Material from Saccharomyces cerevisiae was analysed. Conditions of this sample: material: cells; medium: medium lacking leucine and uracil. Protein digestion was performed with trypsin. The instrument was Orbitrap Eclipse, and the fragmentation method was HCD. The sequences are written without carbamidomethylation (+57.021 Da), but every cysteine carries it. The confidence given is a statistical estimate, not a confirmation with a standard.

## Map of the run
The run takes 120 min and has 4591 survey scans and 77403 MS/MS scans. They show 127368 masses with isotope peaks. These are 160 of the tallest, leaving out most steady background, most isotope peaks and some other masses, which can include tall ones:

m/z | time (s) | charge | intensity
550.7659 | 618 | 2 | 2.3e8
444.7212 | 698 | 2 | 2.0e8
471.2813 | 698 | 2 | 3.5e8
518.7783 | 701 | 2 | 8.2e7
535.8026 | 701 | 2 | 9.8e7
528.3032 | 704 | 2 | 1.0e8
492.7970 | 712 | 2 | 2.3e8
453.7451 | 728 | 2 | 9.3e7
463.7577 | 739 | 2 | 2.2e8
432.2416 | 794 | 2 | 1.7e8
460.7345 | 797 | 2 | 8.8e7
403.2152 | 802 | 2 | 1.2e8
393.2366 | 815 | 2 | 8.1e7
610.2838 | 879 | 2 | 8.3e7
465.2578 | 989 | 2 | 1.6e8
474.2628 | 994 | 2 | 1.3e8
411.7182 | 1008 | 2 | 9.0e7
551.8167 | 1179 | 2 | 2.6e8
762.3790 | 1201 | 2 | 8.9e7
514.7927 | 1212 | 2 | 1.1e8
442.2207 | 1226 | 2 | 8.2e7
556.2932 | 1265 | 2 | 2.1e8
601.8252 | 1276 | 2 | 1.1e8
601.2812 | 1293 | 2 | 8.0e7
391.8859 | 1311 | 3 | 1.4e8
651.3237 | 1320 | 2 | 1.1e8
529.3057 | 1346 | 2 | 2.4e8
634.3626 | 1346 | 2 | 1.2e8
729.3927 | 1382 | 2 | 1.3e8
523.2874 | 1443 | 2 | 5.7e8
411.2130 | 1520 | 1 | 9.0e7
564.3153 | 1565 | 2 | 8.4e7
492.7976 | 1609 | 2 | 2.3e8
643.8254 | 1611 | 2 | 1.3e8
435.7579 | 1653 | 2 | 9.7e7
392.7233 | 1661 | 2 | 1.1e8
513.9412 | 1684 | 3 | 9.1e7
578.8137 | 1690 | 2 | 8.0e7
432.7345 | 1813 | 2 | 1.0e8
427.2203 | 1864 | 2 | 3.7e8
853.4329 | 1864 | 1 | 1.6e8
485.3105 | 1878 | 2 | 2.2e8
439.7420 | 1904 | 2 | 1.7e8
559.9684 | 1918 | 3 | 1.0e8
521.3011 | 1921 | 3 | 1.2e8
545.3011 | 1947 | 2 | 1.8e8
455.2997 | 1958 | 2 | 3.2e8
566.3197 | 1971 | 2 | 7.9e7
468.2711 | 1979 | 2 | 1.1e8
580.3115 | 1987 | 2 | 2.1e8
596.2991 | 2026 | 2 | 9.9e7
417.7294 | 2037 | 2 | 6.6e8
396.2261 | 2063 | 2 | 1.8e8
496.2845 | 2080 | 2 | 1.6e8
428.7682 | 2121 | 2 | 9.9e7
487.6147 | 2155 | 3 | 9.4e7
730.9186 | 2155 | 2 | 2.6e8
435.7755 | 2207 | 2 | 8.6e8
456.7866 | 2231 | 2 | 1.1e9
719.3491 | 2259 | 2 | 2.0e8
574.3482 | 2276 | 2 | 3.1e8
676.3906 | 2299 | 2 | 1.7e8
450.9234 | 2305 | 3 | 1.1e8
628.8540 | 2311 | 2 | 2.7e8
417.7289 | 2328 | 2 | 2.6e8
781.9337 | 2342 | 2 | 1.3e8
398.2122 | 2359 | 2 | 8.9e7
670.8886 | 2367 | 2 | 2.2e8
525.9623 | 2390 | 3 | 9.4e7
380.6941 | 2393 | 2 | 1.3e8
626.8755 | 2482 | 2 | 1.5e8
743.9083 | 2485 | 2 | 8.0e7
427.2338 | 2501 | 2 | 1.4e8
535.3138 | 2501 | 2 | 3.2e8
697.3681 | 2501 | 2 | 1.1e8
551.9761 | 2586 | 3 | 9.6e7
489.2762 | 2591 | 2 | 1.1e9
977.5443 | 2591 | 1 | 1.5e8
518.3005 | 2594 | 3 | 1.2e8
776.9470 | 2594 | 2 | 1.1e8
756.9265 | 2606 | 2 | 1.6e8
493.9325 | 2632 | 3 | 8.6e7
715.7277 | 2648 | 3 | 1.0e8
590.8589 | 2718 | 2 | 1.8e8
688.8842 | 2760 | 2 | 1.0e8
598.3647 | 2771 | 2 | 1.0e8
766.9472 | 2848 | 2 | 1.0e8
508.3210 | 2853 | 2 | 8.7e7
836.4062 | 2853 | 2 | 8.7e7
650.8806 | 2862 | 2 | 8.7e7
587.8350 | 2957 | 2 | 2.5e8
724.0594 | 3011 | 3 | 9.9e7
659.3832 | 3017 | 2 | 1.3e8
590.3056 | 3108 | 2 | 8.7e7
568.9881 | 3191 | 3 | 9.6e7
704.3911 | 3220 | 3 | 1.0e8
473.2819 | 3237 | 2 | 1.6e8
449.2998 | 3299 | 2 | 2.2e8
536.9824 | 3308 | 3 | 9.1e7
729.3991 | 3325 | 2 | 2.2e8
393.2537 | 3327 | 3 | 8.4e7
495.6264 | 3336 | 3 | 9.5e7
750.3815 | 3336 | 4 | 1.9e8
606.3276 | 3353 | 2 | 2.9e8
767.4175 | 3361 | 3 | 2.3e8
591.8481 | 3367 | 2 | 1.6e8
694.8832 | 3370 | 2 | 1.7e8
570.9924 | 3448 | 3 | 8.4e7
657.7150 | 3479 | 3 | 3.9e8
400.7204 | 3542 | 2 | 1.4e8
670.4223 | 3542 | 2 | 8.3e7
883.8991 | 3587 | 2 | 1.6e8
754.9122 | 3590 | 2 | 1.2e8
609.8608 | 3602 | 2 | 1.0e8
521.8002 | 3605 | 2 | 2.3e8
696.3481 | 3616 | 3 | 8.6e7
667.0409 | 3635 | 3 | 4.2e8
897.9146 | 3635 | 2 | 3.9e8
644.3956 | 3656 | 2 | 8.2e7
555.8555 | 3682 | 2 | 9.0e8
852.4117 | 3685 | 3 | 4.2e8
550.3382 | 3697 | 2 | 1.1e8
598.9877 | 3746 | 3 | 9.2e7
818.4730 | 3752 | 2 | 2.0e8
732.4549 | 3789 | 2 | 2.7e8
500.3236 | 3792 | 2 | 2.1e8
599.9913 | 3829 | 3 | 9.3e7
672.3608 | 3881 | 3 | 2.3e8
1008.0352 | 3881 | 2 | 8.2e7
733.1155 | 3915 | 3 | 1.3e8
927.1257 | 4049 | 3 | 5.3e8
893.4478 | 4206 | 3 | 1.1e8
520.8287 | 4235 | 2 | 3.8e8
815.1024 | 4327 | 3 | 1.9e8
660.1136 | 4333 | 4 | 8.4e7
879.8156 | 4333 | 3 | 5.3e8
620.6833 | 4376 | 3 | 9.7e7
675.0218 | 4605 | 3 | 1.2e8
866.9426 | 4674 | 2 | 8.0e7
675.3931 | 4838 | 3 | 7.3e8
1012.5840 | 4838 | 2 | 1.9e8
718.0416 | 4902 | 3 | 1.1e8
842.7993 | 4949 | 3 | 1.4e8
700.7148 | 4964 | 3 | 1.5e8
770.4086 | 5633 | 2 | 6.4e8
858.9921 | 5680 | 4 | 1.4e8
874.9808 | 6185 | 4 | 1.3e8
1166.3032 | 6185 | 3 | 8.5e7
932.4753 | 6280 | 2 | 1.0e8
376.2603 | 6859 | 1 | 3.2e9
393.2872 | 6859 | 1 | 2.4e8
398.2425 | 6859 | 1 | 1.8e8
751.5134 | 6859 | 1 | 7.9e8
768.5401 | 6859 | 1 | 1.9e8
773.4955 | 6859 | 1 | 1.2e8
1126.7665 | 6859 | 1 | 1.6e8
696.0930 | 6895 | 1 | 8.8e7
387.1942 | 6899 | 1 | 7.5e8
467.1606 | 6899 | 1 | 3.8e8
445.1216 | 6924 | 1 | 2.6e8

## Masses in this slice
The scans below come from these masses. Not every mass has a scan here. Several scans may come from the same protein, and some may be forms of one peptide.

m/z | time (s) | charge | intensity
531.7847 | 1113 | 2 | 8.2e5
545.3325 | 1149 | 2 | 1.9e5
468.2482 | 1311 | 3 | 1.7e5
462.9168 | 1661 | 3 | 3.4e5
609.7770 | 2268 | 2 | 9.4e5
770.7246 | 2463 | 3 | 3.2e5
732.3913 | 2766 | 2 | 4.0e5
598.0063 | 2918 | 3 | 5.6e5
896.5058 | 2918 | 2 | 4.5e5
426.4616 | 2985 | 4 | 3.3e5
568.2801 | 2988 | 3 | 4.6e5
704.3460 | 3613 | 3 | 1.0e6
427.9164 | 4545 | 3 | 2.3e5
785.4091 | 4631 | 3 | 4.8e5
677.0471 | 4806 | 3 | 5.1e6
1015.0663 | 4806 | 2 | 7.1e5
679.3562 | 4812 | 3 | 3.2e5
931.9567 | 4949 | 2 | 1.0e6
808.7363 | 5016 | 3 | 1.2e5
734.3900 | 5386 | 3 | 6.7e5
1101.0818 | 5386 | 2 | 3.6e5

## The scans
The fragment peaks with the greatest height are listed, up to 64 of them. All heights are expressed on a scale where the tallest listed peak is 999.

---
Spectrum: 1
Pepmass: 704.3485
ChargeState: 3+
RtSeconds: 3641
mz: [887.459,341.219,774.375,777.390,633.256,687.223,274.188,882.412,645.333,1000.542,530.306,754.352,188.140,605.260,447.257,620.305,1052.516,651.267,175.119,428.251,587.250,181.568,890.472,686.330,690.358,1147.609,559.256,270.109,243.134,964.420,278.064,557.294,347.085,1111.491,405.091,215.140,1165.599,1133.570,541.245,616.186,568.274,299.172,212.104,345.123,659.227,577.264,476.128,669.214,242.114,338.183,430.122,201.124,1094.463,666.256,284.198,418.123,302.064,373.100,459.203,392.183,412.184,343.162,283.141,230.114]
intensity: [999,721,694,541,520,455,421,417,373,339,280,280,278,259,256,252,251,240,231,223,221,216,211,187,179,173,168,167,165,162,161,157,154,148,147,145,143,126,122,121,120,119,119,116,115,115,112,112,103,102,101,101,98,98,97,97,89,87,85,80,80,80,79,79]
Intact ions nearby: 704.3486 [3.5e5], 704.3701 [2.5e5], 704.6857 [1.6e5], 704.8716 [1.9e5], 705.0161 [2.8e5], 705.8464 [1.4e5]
Ion assignments: 175.12 [y1]; 274.19 [y2]; 530.31 [y4]; 645.33 [y5]; 774.38 [y6]; 887.46 [y7]; 1000.54 [y8]; 1147.61 [y9]; 343.16 [b3]; 666.26 [b5]; 964.42 [b7]; 1111.49 [b8]; 1094.46 [b8-NH3]; 201.12 [a2]; 459.20 [int. CK(ac)Q]
Plausible peptides:
1. LDNYCK(ac)QFIIEDQQVR	99%
From: Chromo domain-containing protein 1 (CHD1, P32657)

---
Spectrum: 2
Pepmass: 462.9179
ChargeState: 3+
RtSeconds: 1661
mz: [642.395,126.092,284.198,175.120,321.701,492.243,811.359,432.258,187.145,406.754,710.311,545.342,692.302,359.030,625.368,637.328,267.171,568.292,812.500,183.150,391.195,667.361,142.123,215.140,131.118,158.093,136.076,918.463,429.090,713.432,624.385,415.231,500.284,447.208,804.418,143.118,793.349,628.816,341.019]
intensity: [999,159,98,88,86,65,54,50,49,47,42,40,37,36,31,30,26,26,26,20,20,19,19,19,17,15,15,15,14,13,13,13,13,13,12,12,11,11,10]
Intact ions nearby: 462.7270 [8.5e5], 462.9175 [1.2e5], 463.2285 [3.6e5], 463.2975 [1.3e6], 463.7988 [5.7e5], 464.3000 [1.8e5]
Ion assignments: 175.12 [y1]; 568.29 [y4]; 667.36 [y5]; 804.42 [y6]; 918.46 [y7]; 637.33 [y10^2]; 158.09 [y1-NH3]; 628.82 [y10-NH3^2]; 143.12 [a2]; 126.09 [imm K(ac)-NH3]; 136.08 [imm Y]
Plausible peptides:
1. IGQK(ac)NHVMVYR	90%
From: Chromo domain-containing protein 1 (CHD1, P32657)

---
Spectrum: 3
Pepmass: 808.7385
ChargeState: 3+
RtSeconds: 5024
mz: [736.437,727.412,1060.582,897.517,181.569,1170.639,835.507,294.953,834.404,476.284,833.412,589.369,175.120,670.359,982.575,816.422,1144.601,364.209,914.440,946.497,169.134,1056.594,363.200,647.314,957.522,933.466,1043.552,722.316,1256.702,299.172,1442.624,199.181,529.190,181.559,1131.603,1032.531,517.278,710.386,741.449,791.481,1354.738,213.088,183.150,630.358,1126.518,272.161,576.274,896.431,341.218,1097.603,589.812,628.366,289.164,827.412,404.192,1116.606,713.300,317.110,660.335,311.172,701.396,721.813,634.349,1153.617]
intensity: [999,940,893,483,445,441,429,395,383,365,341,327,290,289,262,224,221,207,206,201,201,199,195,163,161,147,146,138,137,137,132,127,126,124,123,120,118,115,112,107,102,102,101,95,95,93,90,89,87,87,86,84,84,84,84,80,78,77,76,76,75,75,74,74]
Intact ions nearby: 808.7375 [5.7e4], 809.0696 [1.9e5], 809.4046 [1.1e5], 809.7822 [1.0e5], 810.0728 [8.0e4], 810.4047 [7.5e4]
Ion assignments: 175.12 [y1]; 363.20 [y3]; 476.28 [y4]; 589.37 [y5]; 736.44 [y6]; 835.51 [y7]; 982.58 [y8]; 1097.60 [y9]; 827.41 [b7]; 914.44 [b8]; 1126.52 [b10]; 1442.62 [b13]; 721.81 [b13^2]; 896.43 [b8-H2O]; 713.30 [b13-NH3^2]; 317.11 [int. DSN]; 529.19 [int. PDSND]
Plausible peptides:
1. ISIDHFNSPDSNDFVFLLSTR	99%
From: Chromo domain-containing protein 1 (CHD1, P32657)

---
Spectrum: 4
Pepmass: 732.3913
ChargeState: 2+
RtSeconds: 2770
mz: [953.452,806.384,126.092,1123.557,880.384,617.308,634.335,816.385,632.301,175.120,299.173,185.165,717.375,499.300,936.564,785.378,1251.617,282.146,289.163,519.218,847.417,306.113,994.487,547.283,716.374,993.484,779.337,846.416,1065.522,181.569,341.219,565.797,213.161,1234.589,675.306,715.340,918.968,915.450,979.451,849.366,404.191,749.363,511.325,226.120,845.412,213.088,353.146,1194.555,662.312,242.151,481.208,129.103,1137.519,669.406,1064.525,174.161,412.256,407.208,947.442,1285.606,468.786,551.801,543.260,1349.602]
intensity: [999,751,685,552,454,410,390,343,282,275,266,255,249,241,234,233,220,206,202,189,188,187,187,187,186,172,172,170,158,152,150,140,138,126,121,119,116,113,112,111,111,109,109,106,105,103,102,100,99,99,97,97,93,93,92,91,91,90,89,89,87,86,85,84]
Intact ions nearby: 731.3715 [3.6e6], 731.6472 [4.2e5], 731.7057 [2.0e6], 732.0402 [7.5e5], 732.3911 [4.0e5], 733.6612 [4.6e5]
Ion assignments: 175.12 [y1]; 407.21 [y3]; 634.34 [y5]; 749.36 [y6]; 806.38 [y7]; 953.45 [y8]; 1123.56 [y9]; 1251.62 [y10]; 213.16 [b2]; 341.22 [b3]; 511.33 [b4]; 617.31 [y5-NH3]; 1234.59 [y10-NH3]; 185.17 [a2]; 412.26 [int. LQK(ac)]; 126.09 [imm K(ac)-NH3]
Plausible peptides:
1. VLQK(ac)FGDGK(ac)MTR	90%
From: Chromo domain-containing protein 1 (CHD1, P32657)

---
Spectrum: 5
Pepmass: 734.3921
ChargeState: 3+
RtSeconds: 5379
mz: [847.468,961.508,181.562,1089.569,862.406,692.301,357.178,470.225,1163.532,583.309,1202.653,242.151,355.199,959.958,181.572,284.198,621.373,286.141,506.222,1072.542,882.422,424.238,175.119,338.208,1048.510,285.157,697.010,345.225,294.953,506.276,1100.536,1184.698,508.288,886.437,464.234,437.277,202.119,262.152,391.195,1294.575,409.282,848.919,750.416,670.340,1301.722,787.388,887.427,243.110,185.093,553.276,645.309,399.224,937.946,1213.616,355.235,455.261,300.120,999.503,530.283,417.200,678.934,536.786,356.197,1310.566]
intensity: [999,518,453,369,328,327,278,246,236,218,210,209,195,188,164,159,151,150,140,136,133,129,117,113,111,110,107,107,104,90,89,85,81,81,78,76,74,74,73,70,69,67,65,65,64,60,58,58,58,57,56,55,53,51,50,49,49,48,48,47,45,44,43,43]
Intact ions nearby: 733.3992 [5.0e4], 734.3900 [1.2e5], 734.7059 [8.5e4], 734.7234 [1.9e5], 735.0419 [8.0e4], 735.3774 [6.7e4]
Ion assignments: 175.12 [y1]; 345.23 [y3]; 508.29 [y4]; 621.37 [y5]; 750.42 [y6]; 847.47 [y7]; 424.24 [y7^2]; 961.51 [y8]; 1089.57 [y9]; 1202.65 [y10]; 1301.72 [y11]; 185.09 [b2]; 355.20 [b3]; 470.23 [b4]; 583.31 [b5]; 670.34 [b6]; 999.50 [b9]; 1072.54 [y9-NH3]; 882.42 [b8-H2O]; 242.15 [int. AK(ac)]; 243.11 [int. QN]; 286.14 [int. K(ac)D]; 357.18 [int. AK(ac)D]; 399.22 [int. K(ac)DI]; 417.20 [int. DIST]; 455.26 [int. VLQN]
Plausible peptides:
1. (ac)-AAK(ac)DISTEVLQNPELYGLR	99%
From: Chromo domain-containing protein 1 (CHD1, P32657)

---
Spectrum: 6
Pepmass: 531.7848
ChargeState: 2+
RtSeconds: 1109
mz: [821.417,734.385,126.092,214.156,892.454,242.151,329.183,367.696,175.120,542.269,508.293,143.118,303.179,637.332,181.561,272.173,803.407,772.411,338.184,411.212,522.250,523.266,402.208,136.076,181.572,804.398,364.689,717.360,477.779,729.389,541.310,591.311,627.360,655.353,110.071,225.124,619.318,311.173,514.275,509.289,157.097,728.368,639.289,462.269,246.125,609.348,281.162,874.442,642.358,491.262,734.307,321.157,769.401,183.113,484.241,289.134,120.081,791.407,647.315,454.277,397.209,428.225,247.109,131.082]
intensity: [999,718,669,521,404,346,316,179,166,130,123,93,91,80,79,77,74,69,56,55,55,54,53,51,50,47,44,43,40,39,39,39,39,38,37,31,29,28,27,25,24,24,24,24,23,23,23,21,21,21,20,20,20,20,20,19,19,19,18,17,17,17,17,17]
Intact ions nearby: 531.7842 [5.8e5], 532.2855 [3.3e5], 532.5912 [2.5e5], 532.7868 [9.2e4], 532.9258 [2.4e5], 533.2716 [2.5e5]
Ion assignments: 175.12 [y1]; 338.18 [y2]; 508.29 [y3]; 637.33 [y4]; 734.39 [y5]; 367.70 [y5^2]; 821.42 [y6]; 411.21 [y6^2]; 892.45 [y7]; 242.15 [b2]; 329.18 [b3]; 321.16 [y2-NH3]; 491.26 [y3-NH3]; 619.32 [y4-H2O]; 717.36 [y5-NH3]; 803.41 [y6-H2O]; 804.40 [y6-NH3]; 402.21 [y6-H2O^2]; 874.44 [y7-H2O]; 225.12 [b2-NH3]; 311.17 [b3-H2O]; 143.12 [a1]; 214.16 [a2]; 523.27 [precursor-NH3^2]; 397.21 [int. PEK(ac)]; 484.24 [int. SPEK(ac)]; 126.09 [imm K(ac)-NH3]; 136.08 [imm Y]
Plausible peptides:
1. K(ac)ASPEK(ac)YR	90%
From: Chromo domain-containing protein 1 (CHD1, P32657)

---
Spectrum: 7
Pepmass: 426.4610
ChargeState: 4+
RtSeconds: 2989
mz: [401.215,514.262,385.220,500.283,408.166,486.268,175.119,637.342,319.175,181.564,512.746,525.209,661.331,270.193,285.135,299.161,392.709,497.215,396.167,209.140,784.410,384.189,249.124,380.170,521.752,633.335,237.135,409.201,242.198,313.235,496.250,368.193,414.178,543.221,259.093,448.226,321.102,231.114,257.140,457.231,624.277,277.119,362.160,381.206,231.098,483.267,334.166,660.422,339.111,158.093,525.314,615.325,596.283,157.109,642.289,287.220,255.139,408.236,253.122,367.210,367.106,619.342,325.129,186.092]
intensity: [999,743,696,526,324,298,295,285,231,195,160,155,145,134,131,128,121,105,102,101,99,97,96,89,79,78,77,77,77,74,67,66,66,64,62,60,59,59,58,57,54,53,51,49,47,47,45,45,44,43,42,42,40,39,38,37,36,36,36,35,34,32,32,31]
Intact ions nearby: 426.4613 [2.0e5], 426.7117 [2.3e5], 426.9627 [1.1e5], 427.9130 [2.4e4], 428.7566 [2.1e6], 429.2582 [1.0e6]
Ion assignments: 175.12 [y1]; 401.22 [y3]; 500.28 [y4]; 637.34 [y5]; 319.18 [y5^2]; 784.41 [y6]; 392.71 [y6^2]; 457.23 [y7^2]; 521.75 [y8^2]; 270.19 [b2]; 385.22 [b3]; 514.26 [b4]; 661.33 [b5]; 157.11 [y1-H2O]; 158.09 [y1-NH3]; 384.19 [y3-NH3]; 448.23 [y7-H2O^2]; 512.75 [y8-H2O^2]; 367.21 [b3-H2O]; 368.19 [b3-NH3]; 496.25 [b4-H2O]; 249.12 [b4-NH3^2]; 242.20 [a2]; 486.27 [a4]; 633.34 [a5]; 209.14 [int. HV-CO]; 231.10 [int. EE-CO]; 237.14 [int. HV]; 257.14 [int. FH-CO]; 259.09 [int. EE]; 277.12 [int. EF]; 285.14 [int. FH]; 396.17 [int. EFH-H2O]; 414.18 [int. EFH]; 543.22 [int. EEFH]
Plausible peptides:
1. RLDEFEEFHVPER	99%
From: Chromo domain-containing protein 1 (CHD1, P32657)

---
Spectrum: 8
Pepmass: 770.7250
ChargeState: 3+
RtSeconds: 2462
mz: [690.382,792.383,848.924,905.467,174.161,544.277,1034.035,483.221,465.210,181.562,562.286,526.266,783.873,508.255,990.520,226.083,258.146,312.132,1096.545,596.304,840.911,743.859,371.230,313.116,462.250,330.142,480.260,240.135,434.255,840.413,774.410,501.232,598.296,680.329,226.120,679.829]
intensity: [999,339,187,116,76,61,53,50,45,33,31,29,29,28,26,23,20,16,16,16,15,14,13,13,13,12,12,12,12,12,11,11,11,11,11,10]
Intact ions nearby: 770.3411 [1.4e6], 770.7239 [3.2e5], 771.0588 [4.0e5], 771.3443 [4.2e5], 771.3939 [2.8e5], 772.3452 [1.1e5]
Ion assignments: 598.30 [y10^2]; 679.83 [y11^2]; 743.86 [y12^2]; 792.38 [y13^2]; 848.92 [y14^2]; 905.47 [y15^2]; 990.52 [y16^2]; 1034.04 [y17^2]; 501.23 [b4]; 783.87 [b13^2]; 840.41 [y14-NH3^2]; 226.08 [b2-H2O]; 313.12 [b3-H2O]; 483.22 [b4-H2O]; 596.30 [b5-H2O]; 371.23 [int. SK(ac)I]; 680.33 [y11^2+i]; 840.91 [y14-NH3^2+i]
Plausible peptides:
1. ENSK(ac)ILPQYSSNYTSQRPR	99%
From: Chromo domain-containing protein 1 (CHD1, P32657)

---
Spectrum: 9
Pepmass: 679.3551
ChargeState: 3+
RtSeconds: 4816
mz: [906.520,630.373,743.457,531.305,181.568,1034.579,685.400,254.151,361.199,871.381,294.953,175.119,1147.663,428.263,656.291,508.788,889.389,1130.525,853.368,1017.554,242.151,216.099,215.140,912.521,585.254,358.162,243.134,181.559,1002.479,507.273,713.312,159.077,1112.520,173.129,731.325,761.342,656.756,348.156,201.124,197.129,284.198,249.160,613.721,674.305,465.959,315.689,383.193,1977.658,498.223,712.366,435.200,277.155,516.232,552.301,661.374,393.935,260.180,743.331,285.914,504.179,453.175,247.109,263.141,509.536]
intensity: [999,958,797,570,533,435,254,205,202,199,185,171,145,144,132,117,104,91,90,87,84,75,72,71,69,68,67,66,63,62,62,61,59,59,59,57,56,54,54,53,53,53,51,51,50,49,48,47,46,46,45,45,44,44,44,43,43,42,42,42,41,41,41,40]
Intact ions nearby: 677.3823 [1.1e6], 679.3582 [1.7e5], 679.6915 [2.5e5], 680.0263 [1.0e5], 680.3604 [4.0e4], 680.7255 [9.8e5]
Ion assignments: 175.12 [y1]; 361.20 [y2]; 531.31 [y3]; 630.37 [y4]; 315.69 [y4^2]; 743.46 [y5]; 906.52 [y6]; 1034.58 [y7]; 1147.66 [y8]; 159.08 [b2]; 516.23 [b5]; 674.31 [b7]; 889.39 [b9]; 1002.48 [b10]; 1130.53 [b11]; 1017.55 [y7-NH3]; 254.15 [b3-H2O]; 383.19 [b4-H2O]; 498.22 [b5-H2O]; 656.29 [b7-H2O]; 871.38 [b9-H2O]; 1112.52 [b11-H2O]; 173.13 [int. SL-CO]; 201.12 [int. SL]; 215.14 [int. LE-CO]; 216.10 [int. SQ]; 242.15 [int. QL]; 243.13 [int. LE]; 249.16 [int. YL-CO]; 277.16 [int. YL]; 358.16 [int. LED]
Plausible peptides:
1. ASLEDGTSQLQYLVK(ac)WR	99%
From: Chromo domain-containing protein 1 (CHD1, P32657)

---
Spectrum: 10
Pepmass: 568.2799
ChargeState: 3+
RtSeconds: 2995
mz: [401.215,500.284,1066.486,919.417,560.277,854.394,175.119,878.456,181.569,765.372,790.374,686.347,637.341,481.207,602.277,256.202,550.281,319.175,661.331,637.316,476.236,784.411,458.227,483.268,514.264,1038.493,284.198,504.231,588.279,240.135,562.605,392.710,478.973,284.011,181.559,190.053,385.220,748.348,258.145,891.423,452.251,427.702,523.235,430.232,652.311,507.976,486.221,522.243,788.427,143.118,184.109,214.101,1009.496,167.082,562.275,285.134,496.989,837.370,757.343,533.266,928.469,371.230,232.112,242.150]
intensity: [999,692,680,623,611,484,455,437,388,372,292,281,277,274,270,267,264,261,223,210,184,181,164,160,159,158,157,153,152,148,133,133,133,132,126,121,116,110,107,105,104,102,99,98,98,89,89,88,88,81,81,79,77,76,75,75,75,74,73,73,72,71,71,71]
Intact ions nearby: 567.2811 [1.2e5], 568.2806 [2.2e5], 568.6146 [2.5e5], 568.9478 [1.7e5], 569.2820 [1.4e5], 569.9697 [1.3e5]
The same neutral mass as scan 7, at another charge and at about the same time. The peaks in common include scan 7's b5, y1, y3, y4, y5, y5^2, y6 and y6^2.
Ion assignments: 175.12 [y1]; 401.22 [y3]; 500.28 [y4]; 637.34 [y5]; 319.18 [y5^2]; 784.41 [y6]; 392.71 [y6^2]; 385.22 [b3]; 514.26 [b4]; 661.33 [b5]; 790.37 [b6]; 919.42 [b7]; 1066.49 [b8]; 602.28 [b9^2]; 184.11 [b3-H2O^2]; 891.42 [a7]; 1038.49 [a8]; 562.28 [precursor-H2O^3]; 562.61 [precursor-NH3^3]; 285.13 [int. FH]
Plausible peptides:
1. RLDEFEEFHVPER	99%
From: Chromo domain-containing protein 1 (CHD1, P32657)

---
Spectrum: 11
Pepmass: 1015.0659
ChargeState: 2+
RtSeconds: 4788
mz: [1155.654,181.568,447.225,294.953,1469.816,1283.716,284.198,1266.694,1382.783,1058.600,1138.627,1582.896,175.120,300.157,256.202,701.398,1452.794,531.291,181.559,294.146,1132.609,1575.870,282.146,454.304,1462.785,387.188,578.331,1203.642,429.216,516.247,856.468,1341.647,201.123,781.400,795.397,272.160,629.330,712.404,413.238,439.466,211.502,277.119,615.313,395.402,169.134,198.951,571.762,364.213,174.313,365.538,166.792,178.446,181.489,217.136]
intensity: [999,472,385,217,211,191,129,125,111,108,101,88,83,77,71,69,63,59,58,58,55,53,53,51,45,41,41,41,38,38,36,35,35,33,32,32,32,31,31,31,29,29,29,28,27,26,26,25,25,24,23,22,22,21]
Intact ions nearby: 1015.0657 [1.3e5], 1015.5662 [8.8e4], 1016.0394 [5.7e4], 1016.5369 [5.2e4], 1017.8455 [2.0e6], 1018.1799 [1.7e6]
Ion assignments: 175.12 [y1]; 531.29 [y5]; 701.40 [y6]; 1058.60 [y9]; 1155.65 [y10]; 578.33 [y10^2]; 1283.72 [y11]; 1382.78 [y12]; 1469.82 [y13]; 1582.90 [y14]; 277.12 [b2]; 447.23 [b3]; 1138.63 [y10-NH3]; 1266.69 [y11-NH3]; 1452.79 [y13-NH3]; 429.22 [b3-H2O]; 629.33 [b5-H2O]; 201.12 [int. LS]; 256.20 [int. K(ac)L-CO]; 272.16 [int. EK(ac)-CO]; 282.15 [int. EK(ac)-H2O]; 284.20 [int. K(ac)L]; 300.16 [int. EK(ac)]; 413.24 [int. EK(ac)L]
Plausible peptides:
1. FEK(ac)LSVQPPFIK(ac)GGELR	90%
From: Chromo domain-containing protein 1 (CHD1, P32657)

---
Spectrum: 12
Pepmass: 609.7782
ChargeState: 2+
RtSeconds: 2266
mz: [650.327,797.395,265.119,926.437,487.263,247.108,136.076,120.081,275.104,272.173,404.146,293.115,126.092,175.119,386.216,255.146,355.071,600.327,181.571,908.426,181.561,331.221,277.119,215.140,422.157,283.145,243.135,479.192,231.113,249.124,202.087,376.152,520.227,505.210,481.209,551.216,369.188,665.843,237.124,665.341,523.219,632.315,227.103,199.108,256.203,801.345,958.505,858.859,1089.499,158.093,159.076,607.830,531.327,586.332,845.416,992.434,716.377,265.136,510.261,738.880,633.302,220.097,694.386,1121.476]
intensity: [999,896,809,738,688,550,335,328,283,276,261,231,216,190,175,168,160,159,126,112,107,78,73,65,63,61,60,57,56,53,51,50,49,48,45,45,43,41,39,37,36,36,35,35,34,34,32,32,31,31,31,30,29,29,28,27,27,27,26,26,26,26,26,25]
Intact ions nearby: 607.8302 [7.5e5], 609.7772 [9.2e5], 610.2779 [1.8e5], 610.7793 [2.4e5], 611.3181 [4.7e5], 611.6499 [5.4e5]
Ion assignments: 175.12 [y1]; 272.17 [y2]; 386.22 [y3]; 487.26 [y4]; 650.33 [y5]; 797.40 [y6]; 926.44 [y7]; 1089.50 [y8]; 293.12 [b2]; 422.16 [b3]; 158.09 [y1-NH3]; 255.15 [y2-NH3]; 369.19 [y3-NH3]; 632.32 [y5-H2O]; 633.30 [y5-NH3]; 908.43 [y7-H2O]; 275.10 [b2-H2O]; 404.15 [b3-H2O]; 551.22 [b4-H2O]; 265.12 [a2]; 249.12 [int. EF-CO]; 277.12 [int. EF]; 120.08 [imm F]; 136.08 [imm Y]
Plausible peptides:
1. EYEFYTNPR	99%
From: Chromo domain-containing protein 1 (CHD1, P32657)

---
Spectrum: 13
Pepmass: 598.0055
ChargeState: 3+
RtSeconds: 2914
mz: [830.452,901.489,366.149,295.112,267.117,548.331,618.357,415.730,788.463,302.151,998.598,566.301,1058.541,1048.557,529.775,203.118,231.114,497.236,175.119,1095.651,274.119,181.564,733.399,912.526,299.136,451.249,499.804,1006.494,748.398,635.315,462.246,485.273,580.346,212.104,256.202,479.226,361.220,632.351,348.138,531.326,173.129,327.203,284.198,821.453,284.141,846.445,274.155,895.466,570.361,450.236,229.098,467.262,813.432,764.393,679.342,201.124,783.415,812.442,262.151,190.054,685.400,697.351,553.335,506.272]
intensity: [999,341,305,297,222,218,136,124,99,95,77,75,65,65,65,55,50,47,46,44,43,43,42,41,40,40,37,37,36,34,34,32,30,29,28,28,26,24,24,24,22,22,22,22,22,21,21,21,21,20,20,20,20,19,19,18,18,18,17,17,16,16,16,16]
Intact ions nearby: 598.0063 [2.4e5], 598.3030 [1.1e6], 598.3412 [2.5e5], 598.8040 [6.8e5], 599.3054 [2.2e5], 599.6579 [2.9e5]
Ion assignments: 175.12 [y1]; 262.15 [y2]; 361.22 [y3]; 531.33 [y4]; 618.36 [y5]; 788.46 [y6]; 998.60 [y8]; 499.80 [y8^2]; 1095.65 [y9]; 548.33 [y9^2]; 201.12 [b2]; 697.35 [b7]; 679.34 [b7-H2O]; 173.13 [a2]
Plausible peptides:
1. LSPNSPTPPLK(ac)SK(ac)VSR	90%
From: Chromo domain-containing protein 1 (CHD1, P32657)

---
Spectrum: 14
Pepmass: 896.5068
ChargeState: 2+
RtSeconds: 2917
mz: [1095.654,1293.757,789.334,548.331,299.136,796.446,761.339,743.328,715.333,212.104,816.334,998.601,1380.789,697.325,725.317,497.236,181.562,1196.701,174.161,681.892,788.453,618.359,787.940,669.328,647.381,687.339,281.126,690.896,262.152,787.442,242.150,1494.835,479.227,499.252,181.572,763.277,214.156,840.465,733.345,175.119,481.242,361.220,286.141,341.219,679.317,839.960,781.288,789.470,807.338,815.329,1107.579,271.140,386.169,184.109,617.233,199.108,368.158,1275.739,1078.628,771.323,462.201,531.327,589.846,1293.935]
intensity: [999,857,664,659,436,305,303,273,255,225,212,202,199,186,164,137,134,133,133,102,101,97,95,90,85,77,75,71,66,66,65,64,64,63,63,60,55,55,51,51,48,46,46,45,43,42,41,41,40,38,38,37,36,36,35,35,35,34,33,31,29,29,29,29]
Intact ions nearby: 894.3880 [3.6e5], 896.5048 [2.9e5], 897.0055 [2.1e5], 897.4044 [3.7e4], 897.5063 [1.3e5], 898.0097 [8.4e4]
The same neutral mass as scan 13, in a different charge state and at about the same time. Recurring here: that scan's y1, y2, y3, y4, y5, y8, y9 and y9^2.
Ion assignments: 175.12 [y1]; 262.15 [y2]; 361.22 [y3]; 531.33 [y4]; 618.36 [y5]; 998.60 [y8]; 1095.65 [y9]; 548.33 [y9^2]; 1196.70 [y10]; 1293.76 [y11]; 647.38 [y11^2]; 1380.79 [y12]; 690.90 [y12^2]; 1494.84 [y13]; 796.45 [y14^2]; 839.96 [y15^2]; 499.25 [b5]; 1078.63 [y9-NH3]; 589.85 [y10-H2O^2]; 1275.74 [y11-H2O]; 681.89 [y12-H2O^2]; 787.44 [y14-H2O^2]; 481.24 [b5-H2O]; 184.11 [int. PN-CO]; 199.11 [int. PT]; 212.10 [int. PN]; 281.13 [int. SPN-H2O]; 286.14 [int. SPT]; 299.14 [int. SPN]; 386.17 [int. SPNS]; 497.24 [int. PNSPT]; 787.94 [y14-H2O^2+i]; 840.47 [y15^2+i]
Plausible peptides:
1. LSPNSPTPPLK(ac)SK(ac)VSR	90%
From: Chromo domain-containing protein 1 (CHD1, P32657)

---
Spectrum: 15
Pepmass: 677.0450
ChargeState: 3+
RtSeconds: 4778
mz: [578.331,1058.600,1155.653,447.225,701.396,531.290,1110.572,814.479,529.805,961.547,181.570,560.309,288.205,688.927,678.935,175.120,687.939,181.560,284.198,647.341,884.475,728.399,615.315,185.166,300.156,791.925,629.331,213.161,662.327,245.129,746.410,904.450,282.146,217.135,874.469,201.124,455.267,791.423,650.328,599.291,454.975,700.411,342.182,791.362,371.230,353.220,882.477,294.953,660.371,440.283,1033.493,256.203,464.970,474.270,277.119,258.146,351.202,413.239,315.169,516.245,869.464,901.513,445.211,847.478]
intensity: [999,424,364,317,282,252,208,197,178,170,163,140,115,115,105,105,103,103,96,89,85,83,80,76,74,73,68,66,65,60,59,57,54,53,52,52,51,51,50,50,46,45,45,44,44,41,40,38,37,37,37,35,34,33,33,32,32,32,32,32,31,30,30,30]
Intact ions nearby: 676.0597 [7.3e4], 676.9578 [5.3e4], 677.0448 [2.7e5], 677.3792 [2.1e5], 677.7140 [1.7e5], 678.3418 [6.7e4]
The same neutral mass as scan 11, in a different charge state and at about the same time. Shared peaks include scan 11's b2, b3, y1, y5, y6, y9, y10 and y10^2.
Ion assignments: 175.12 [y1]; 288.21 [y2]; 474.27 [y4]; 531.29 [y5]; 701.40 [y6]; 351.20 [y6^2]; 814.48 [y7]; 961.55 [y8]; 1058.60 [y9]; 529.81 [y9^2]; 1155.65 [y10]; 578.33 [y10^2]; 277.12 [b2]; 447.23 [b3]; 560.31 [b4]; 647.34 [b5]; 746.41 [b6]; 874.47 [b7]; 629.33 [b5-H2O]; 315.17 [b5-H2O^2]; 728.40 [b6-H2O]; 201.12 [int. LS]; 217.14 [int. PF-CO]; 245.13 [int. PF]; 256.20 [int. K(ac)L-CO]; 282.15 [int. EK(ac)-H2O]; 284.20 [int. K(ac)L]; 300.16 [int. EK(ac)]; 342.18 [int. PPF]; 353.22 [int. K(ac)LS-H2O]; 371.23 [int. K(ac)LS]; 413.24 [int. EK(ac)L]; 455.27 [int. PPFI]
Plausible peptides:
1. FEK(ac)LSVQPPFIK(ac)GGELR	90%
From: Chromo domain-containing protein 1 (CHD1, P32657)

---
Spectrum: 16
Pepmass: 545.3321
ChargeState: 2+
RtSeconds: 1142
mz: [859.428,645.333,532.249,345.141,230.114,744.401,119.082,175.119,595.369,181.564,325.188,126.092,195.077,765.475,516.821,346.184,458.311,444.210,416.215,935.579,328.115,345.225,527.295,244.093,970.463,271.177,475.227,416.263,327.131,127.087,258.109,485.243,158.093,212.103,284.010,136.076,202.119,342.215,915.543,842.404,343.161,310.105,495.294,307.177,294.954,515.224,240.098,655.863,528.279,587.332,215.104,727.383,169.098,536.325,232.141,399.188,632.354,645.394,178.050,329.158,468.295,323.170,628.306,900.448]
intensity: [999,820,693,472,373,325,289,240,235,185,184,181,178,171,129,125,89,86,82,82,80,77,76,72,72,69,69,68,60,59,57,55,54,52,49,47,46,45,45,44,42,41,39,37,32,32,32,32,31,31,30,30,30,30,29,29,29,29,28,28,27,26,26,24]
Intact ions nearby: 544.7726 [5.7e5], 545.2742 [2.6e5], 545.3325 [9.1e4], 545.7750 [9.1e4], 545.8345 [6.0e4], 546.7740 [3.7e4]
Ion assignments: 175.12 [y1]; 232.14 [y2]; 345.23 [y3]; 595.37 [y5]; 495.29 [b5]; 915.54 [b9]; 158.09 [y1-NH3]; 536.33 [precursor-H2O^2]; 126.09 [imm K(ac)-NH3]
Plausible peptides:
1. K(ac)VPGAIHLGR	25%
2. anything else	75%
From: Chromo domain-containing protein 1 (CHD1, P32657), if the peptide is right
Looks chimeric with: TQDVLGENGR (2+, m/z 544.77): 230.11 [b2]; 345.14 [b3]; 346.18 [y3]; 444.21 [b4]; 475.23 [y4]; 532.25 [y5]; 645.33 [y6]; 744.40 [y7]; 859.43 [y8]

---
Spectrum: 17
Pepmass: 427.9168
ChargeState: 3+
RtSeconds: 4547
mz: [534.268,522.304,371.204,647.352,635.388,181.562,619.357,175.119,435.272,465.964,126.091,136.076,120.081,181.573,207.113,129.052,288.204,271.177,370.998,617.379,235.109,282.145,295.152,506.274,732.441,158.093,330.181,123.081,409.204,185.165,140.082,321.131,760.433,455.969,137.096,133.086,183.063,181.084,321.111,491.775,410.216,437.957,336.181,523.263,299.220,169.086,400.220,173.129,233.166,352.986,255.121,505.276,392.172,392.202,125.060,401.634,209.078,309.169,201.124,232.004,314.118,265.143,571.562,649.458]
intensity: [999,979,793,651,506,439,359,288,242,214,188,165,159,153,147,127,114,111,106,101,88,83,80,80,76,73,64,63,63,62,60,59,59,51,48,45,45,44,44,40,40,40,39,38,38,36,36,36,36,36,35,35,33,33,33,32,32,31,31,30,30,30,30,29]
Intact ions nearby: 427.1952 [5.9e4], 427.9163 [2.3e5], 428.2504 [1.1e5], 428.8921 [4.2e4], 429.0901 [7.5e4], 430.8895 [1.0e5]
Ion assignments: 175.12 [y1]; 288.20 [y2]; 435.27 [y3]; 522.30 [y4]; 635.39 [y5]; 371.20 [b3]; 534.27 [b4]; 647.35 [b5]; 760.43 [b6]; 158.09 [y1-NH3]; 271.18 [y2-NH3]; 505.28 [y4-NH3]; 617.38 [y5-H2O]; 120.08 [b2-NH3^2]; 506.27 [a4]; 619.36 [a5]; 732.44 [a6]; 173.13 [int. LS-CO]; 201.12 [int. LS]; 207.11 [int. SF-CO]; 235.11 [int. SF]; 136.08 [imm Y]
Plausible peptides:
1. RVDYLLSFLR	99%
From: Chromo domain-containing protein 1 (CHD1, P32657)

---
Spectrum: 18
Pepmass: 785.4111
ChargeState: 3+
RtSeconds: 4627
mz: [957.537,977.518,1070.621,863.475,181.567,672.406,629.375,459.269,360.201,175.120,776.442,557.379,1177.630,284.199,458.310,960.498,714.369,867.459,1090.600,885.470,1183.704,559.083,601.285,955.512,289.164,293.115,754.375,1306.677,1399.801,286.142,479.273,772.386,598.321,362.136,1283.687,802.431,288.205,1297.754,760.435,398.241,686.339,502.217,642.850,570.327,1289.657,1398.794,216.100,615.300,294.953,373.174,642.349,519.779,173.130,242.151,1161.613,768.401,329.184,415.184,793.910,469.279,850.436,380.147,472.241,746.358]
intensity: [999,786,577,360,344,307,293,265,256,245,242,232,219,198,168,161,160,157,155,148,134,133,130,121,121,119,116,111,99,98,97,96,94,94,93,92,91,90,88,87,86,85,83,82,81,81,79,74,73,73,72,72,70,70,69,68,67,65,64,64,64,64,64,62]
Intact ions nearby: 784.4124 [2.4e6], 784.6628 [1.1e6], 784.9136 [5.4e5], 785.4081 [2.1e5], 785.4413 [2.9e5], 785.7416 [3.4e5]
Ion assignments: 175.12 [y1]; 289.16 [y2]; 360.20 [y3]; 459.27 [y4]; 629.38 [y5]; 776.44 [y6]; 863.48 [y7]; 977.52 [y8]; 1090.60 [y9]; 1177.63 [y10]; 1306.68 [y11]; 284.20 [b2]; 398.24 [b3]; 469.28 [b4]; 598.32 [b5]; 772.39 [b7]; 885.47 [b8]; 960.50 [y8-NH3]; 1289.66 [y11-NH3]; 754.38 [b7-H2O]; 867.46 [b8-H2O]; 570.33 [a5]; 293.12 [int. YE]; 362.14 [int. YES-H2O]; 380.15 [int. YES]
Plausible peptides:
1. LK(ac)NAESSLYESLNSFK(ac)VANR	90%
From: Chromo domain-containing protein 1 (CHD1, P32657)

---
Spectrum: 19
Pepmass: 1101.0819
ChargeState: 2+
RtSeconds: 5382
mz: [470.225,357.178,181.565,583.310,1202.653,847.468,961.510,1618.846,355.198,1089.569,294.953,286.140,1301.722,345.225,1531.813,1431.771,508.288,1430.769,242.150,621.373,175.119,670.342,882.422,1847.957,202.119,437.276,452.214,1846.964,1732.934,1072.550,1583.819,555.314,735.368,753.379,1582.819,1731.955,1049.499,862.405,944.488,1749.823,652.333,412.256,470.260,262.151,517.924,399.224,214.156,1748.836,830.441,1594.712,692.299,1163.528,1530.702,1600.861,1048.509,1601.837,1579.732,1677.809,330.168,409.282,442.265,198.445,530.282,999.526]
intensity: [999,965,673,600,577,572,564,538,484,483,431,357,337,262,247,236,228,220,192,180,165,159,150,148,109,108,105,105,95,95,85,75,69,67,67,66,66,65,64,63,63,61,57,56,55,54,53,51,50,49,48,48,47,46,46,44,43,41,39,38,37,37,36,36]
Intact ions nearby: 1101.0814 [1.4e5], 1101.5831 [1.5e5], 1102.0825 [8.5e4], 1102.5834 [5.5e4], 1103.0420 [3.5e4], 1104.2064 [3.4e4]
Same neutral mass as scan 5, at another charge and at about the same time. Recurring here: that scan's y3, y4, y5, y7, y8, y9, y10 and y11.
Ion assignments: 175.12 [y1]; 345.23 [y3]; 508.29 [y4]; 621.37 [y5]; 847.47 [y7]; 961.51 [y8]; 1089.57 [y9]; 1202.65 [y10]; 1301.72 [y11]; 1430.77 [y12]; 1531.81 [y13]; 1618.85 [y14]; 1846.96 [y16]; 355.20 [b3]; 470.23 [b4]; 583.31 [b5]; 670.34 [b6]; 830.44 [y7-NH3]; 944.49 [y8-NH3]; 1072.55 [y9-NH3]; 452.21 [b4-H2O]; 652.33 [b6-H2O]; 753.38 [b7-H2O]; 882.42 [b8-H2O]; 555.31 [a5]; 214.16 [int. AK(ac)-CO]; 242.15 [int. AK(ac)]; 286.14 [int. K(ac)D]; 330.17 [int. TEV]; 357.18 [int. AK(ac)D]; 399.22 [int. K(ac)DI]; 470.26 [int. AK(ac)DI]; 1431.77 [y12+i]; 1847.96 [y16+i]
Plausible peptides:
1. (ac)-AAK(ac)DISTEVLQNPELYGLR	99%
From: Chromo domain-containing protein 1 (CHD1, P32657)

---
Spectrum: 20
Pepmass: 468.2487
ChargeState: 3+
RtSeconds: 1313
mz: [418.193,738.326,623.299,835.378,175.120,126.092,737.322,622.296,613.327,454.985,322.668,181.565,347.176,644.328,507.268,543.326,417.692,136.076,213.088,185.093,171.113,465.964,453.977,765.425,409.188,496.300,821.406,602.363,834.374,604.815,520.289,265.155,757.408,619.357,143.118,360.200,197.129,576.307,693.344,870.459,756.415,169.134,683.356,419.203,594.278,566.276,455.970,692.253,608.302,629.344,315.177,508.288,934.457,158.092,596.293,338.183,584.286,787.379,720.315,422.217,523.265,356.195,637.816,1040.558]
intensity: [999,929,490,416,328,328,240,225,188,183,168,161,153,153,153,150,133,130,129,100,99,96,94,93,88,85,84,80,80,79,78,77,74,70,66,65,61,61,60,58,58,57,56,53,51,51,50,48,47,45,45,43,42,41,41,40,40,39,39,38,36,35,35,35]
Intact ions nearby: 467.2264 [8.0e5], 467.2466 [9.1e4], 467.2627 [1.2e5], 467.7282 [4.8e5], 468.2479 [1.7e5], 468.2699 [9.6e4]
Compared with scan 2, the neutral mass is about 15.99 Da heavier. Recurring here: scan 2's y1. Shifted by that mass: that scan's y4 to 584.29, y5 to 683.36, y7 to 934.46.
Ion assignments: 175.12 [y1]; 338.18 [y2]; 584.29 [y4]; 683.36 [y5]; 934.46 [y7]; 171.11 [b2]; 158.09 [y1-NH3]; 520.29 [y4-CH4SO]; 566.28 [y4-H2O]; 619.36 [y5-CH4SO]; 756.42 [y6-CH4SO]; 870.46 [y7-CH4SO]; 608.30 [y9-NH3^2]; 143.12 [a2]; 126.09 [imm K(ac)-NH3]; 136.08 [imm Y]
Plausible peptides:
1. IGQK(ac)NHVM(ox)VYR	90%
From: Chromo domain-containing protein 1 (CHD1, P32657)

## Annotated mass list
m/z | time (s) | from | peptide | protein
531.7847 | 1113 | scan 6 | K(ac)ASPEK(ac)YR | CHD1
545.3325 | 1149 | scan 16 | K(ac)VPGAIHLGR (only a guess) | CHD1, if the peptide is right
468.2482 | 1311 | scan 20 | IGQK(ac)NHVM(ox)VYR | CHD1
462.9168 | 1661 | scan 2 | IGQK(ac)NHVMVYR | CHD1
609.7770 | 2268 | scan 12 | EYEFYTNPR | CHD1
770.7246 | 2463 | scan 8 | ENSK(ac)ILPQYSSNYTSQRPR | CHD1
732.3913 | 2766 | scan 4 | VLQK(ac)FGDGK(ac)MTR | CHD1
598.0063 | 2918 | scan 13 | LSPNSPTPPLK(ac)SK(ac)VSR | CHD1
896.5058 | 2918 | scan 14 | LSPNSPTPPLK(ac)SK(ac)VSR | CHD1
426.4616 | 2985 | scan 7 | RLDEFEEFHVPER | CHD1
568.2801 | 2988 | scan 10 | RLDEFEEFHVPER | CHD1
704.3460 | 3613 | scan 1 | LDNYCK(ac)QFIIEDQQVR | CHD1
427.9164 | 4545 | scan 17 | RVDYLLSFLR | CHD1
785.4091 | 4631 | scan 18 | LK(ac)NAESSLYESLNSFK(ac)VANR | CHD1
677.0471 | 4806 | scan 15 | FEK(ac)LSVQPPFIK(ac)GGELR | CHD1
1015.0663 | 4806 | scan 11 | FEK(ac)LSVQPPFIK(ac)GGELR | CHD1
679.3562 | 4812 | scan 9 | ASLEDGTSQLQYLVK(ac)WR | CHD1
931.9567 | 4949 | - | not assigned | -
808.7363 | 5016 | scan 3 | ISIDHFNSPDSNDFVFLLSTR | CHD1
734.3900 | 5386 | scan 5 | (ac)-AAK(ac)DISTEVLQNPELYGLR | CHD1
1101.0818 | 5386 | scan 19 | (ac)-AAK(ac)DISTEVLQNPELYGLR | CHD1

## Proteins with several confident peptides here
- Scans 1, 2, 3, 4, 5, 6, 7, 8, 9, 10, 11, 12, 13, 14, 15, 17, 18, 19 and 20: 14 peptides of Chromo domain-containing protein 1 (CHD1, P32657). These scans cover residues 2-20, 242-257, 277-289, 296-312, 342-377, 468-476, 518-537, 672-683, 752-772, 808-818, 1256-1265, 1335-1350 and 1428-1435 of its 1468 residues. Scan 16 may belong here too.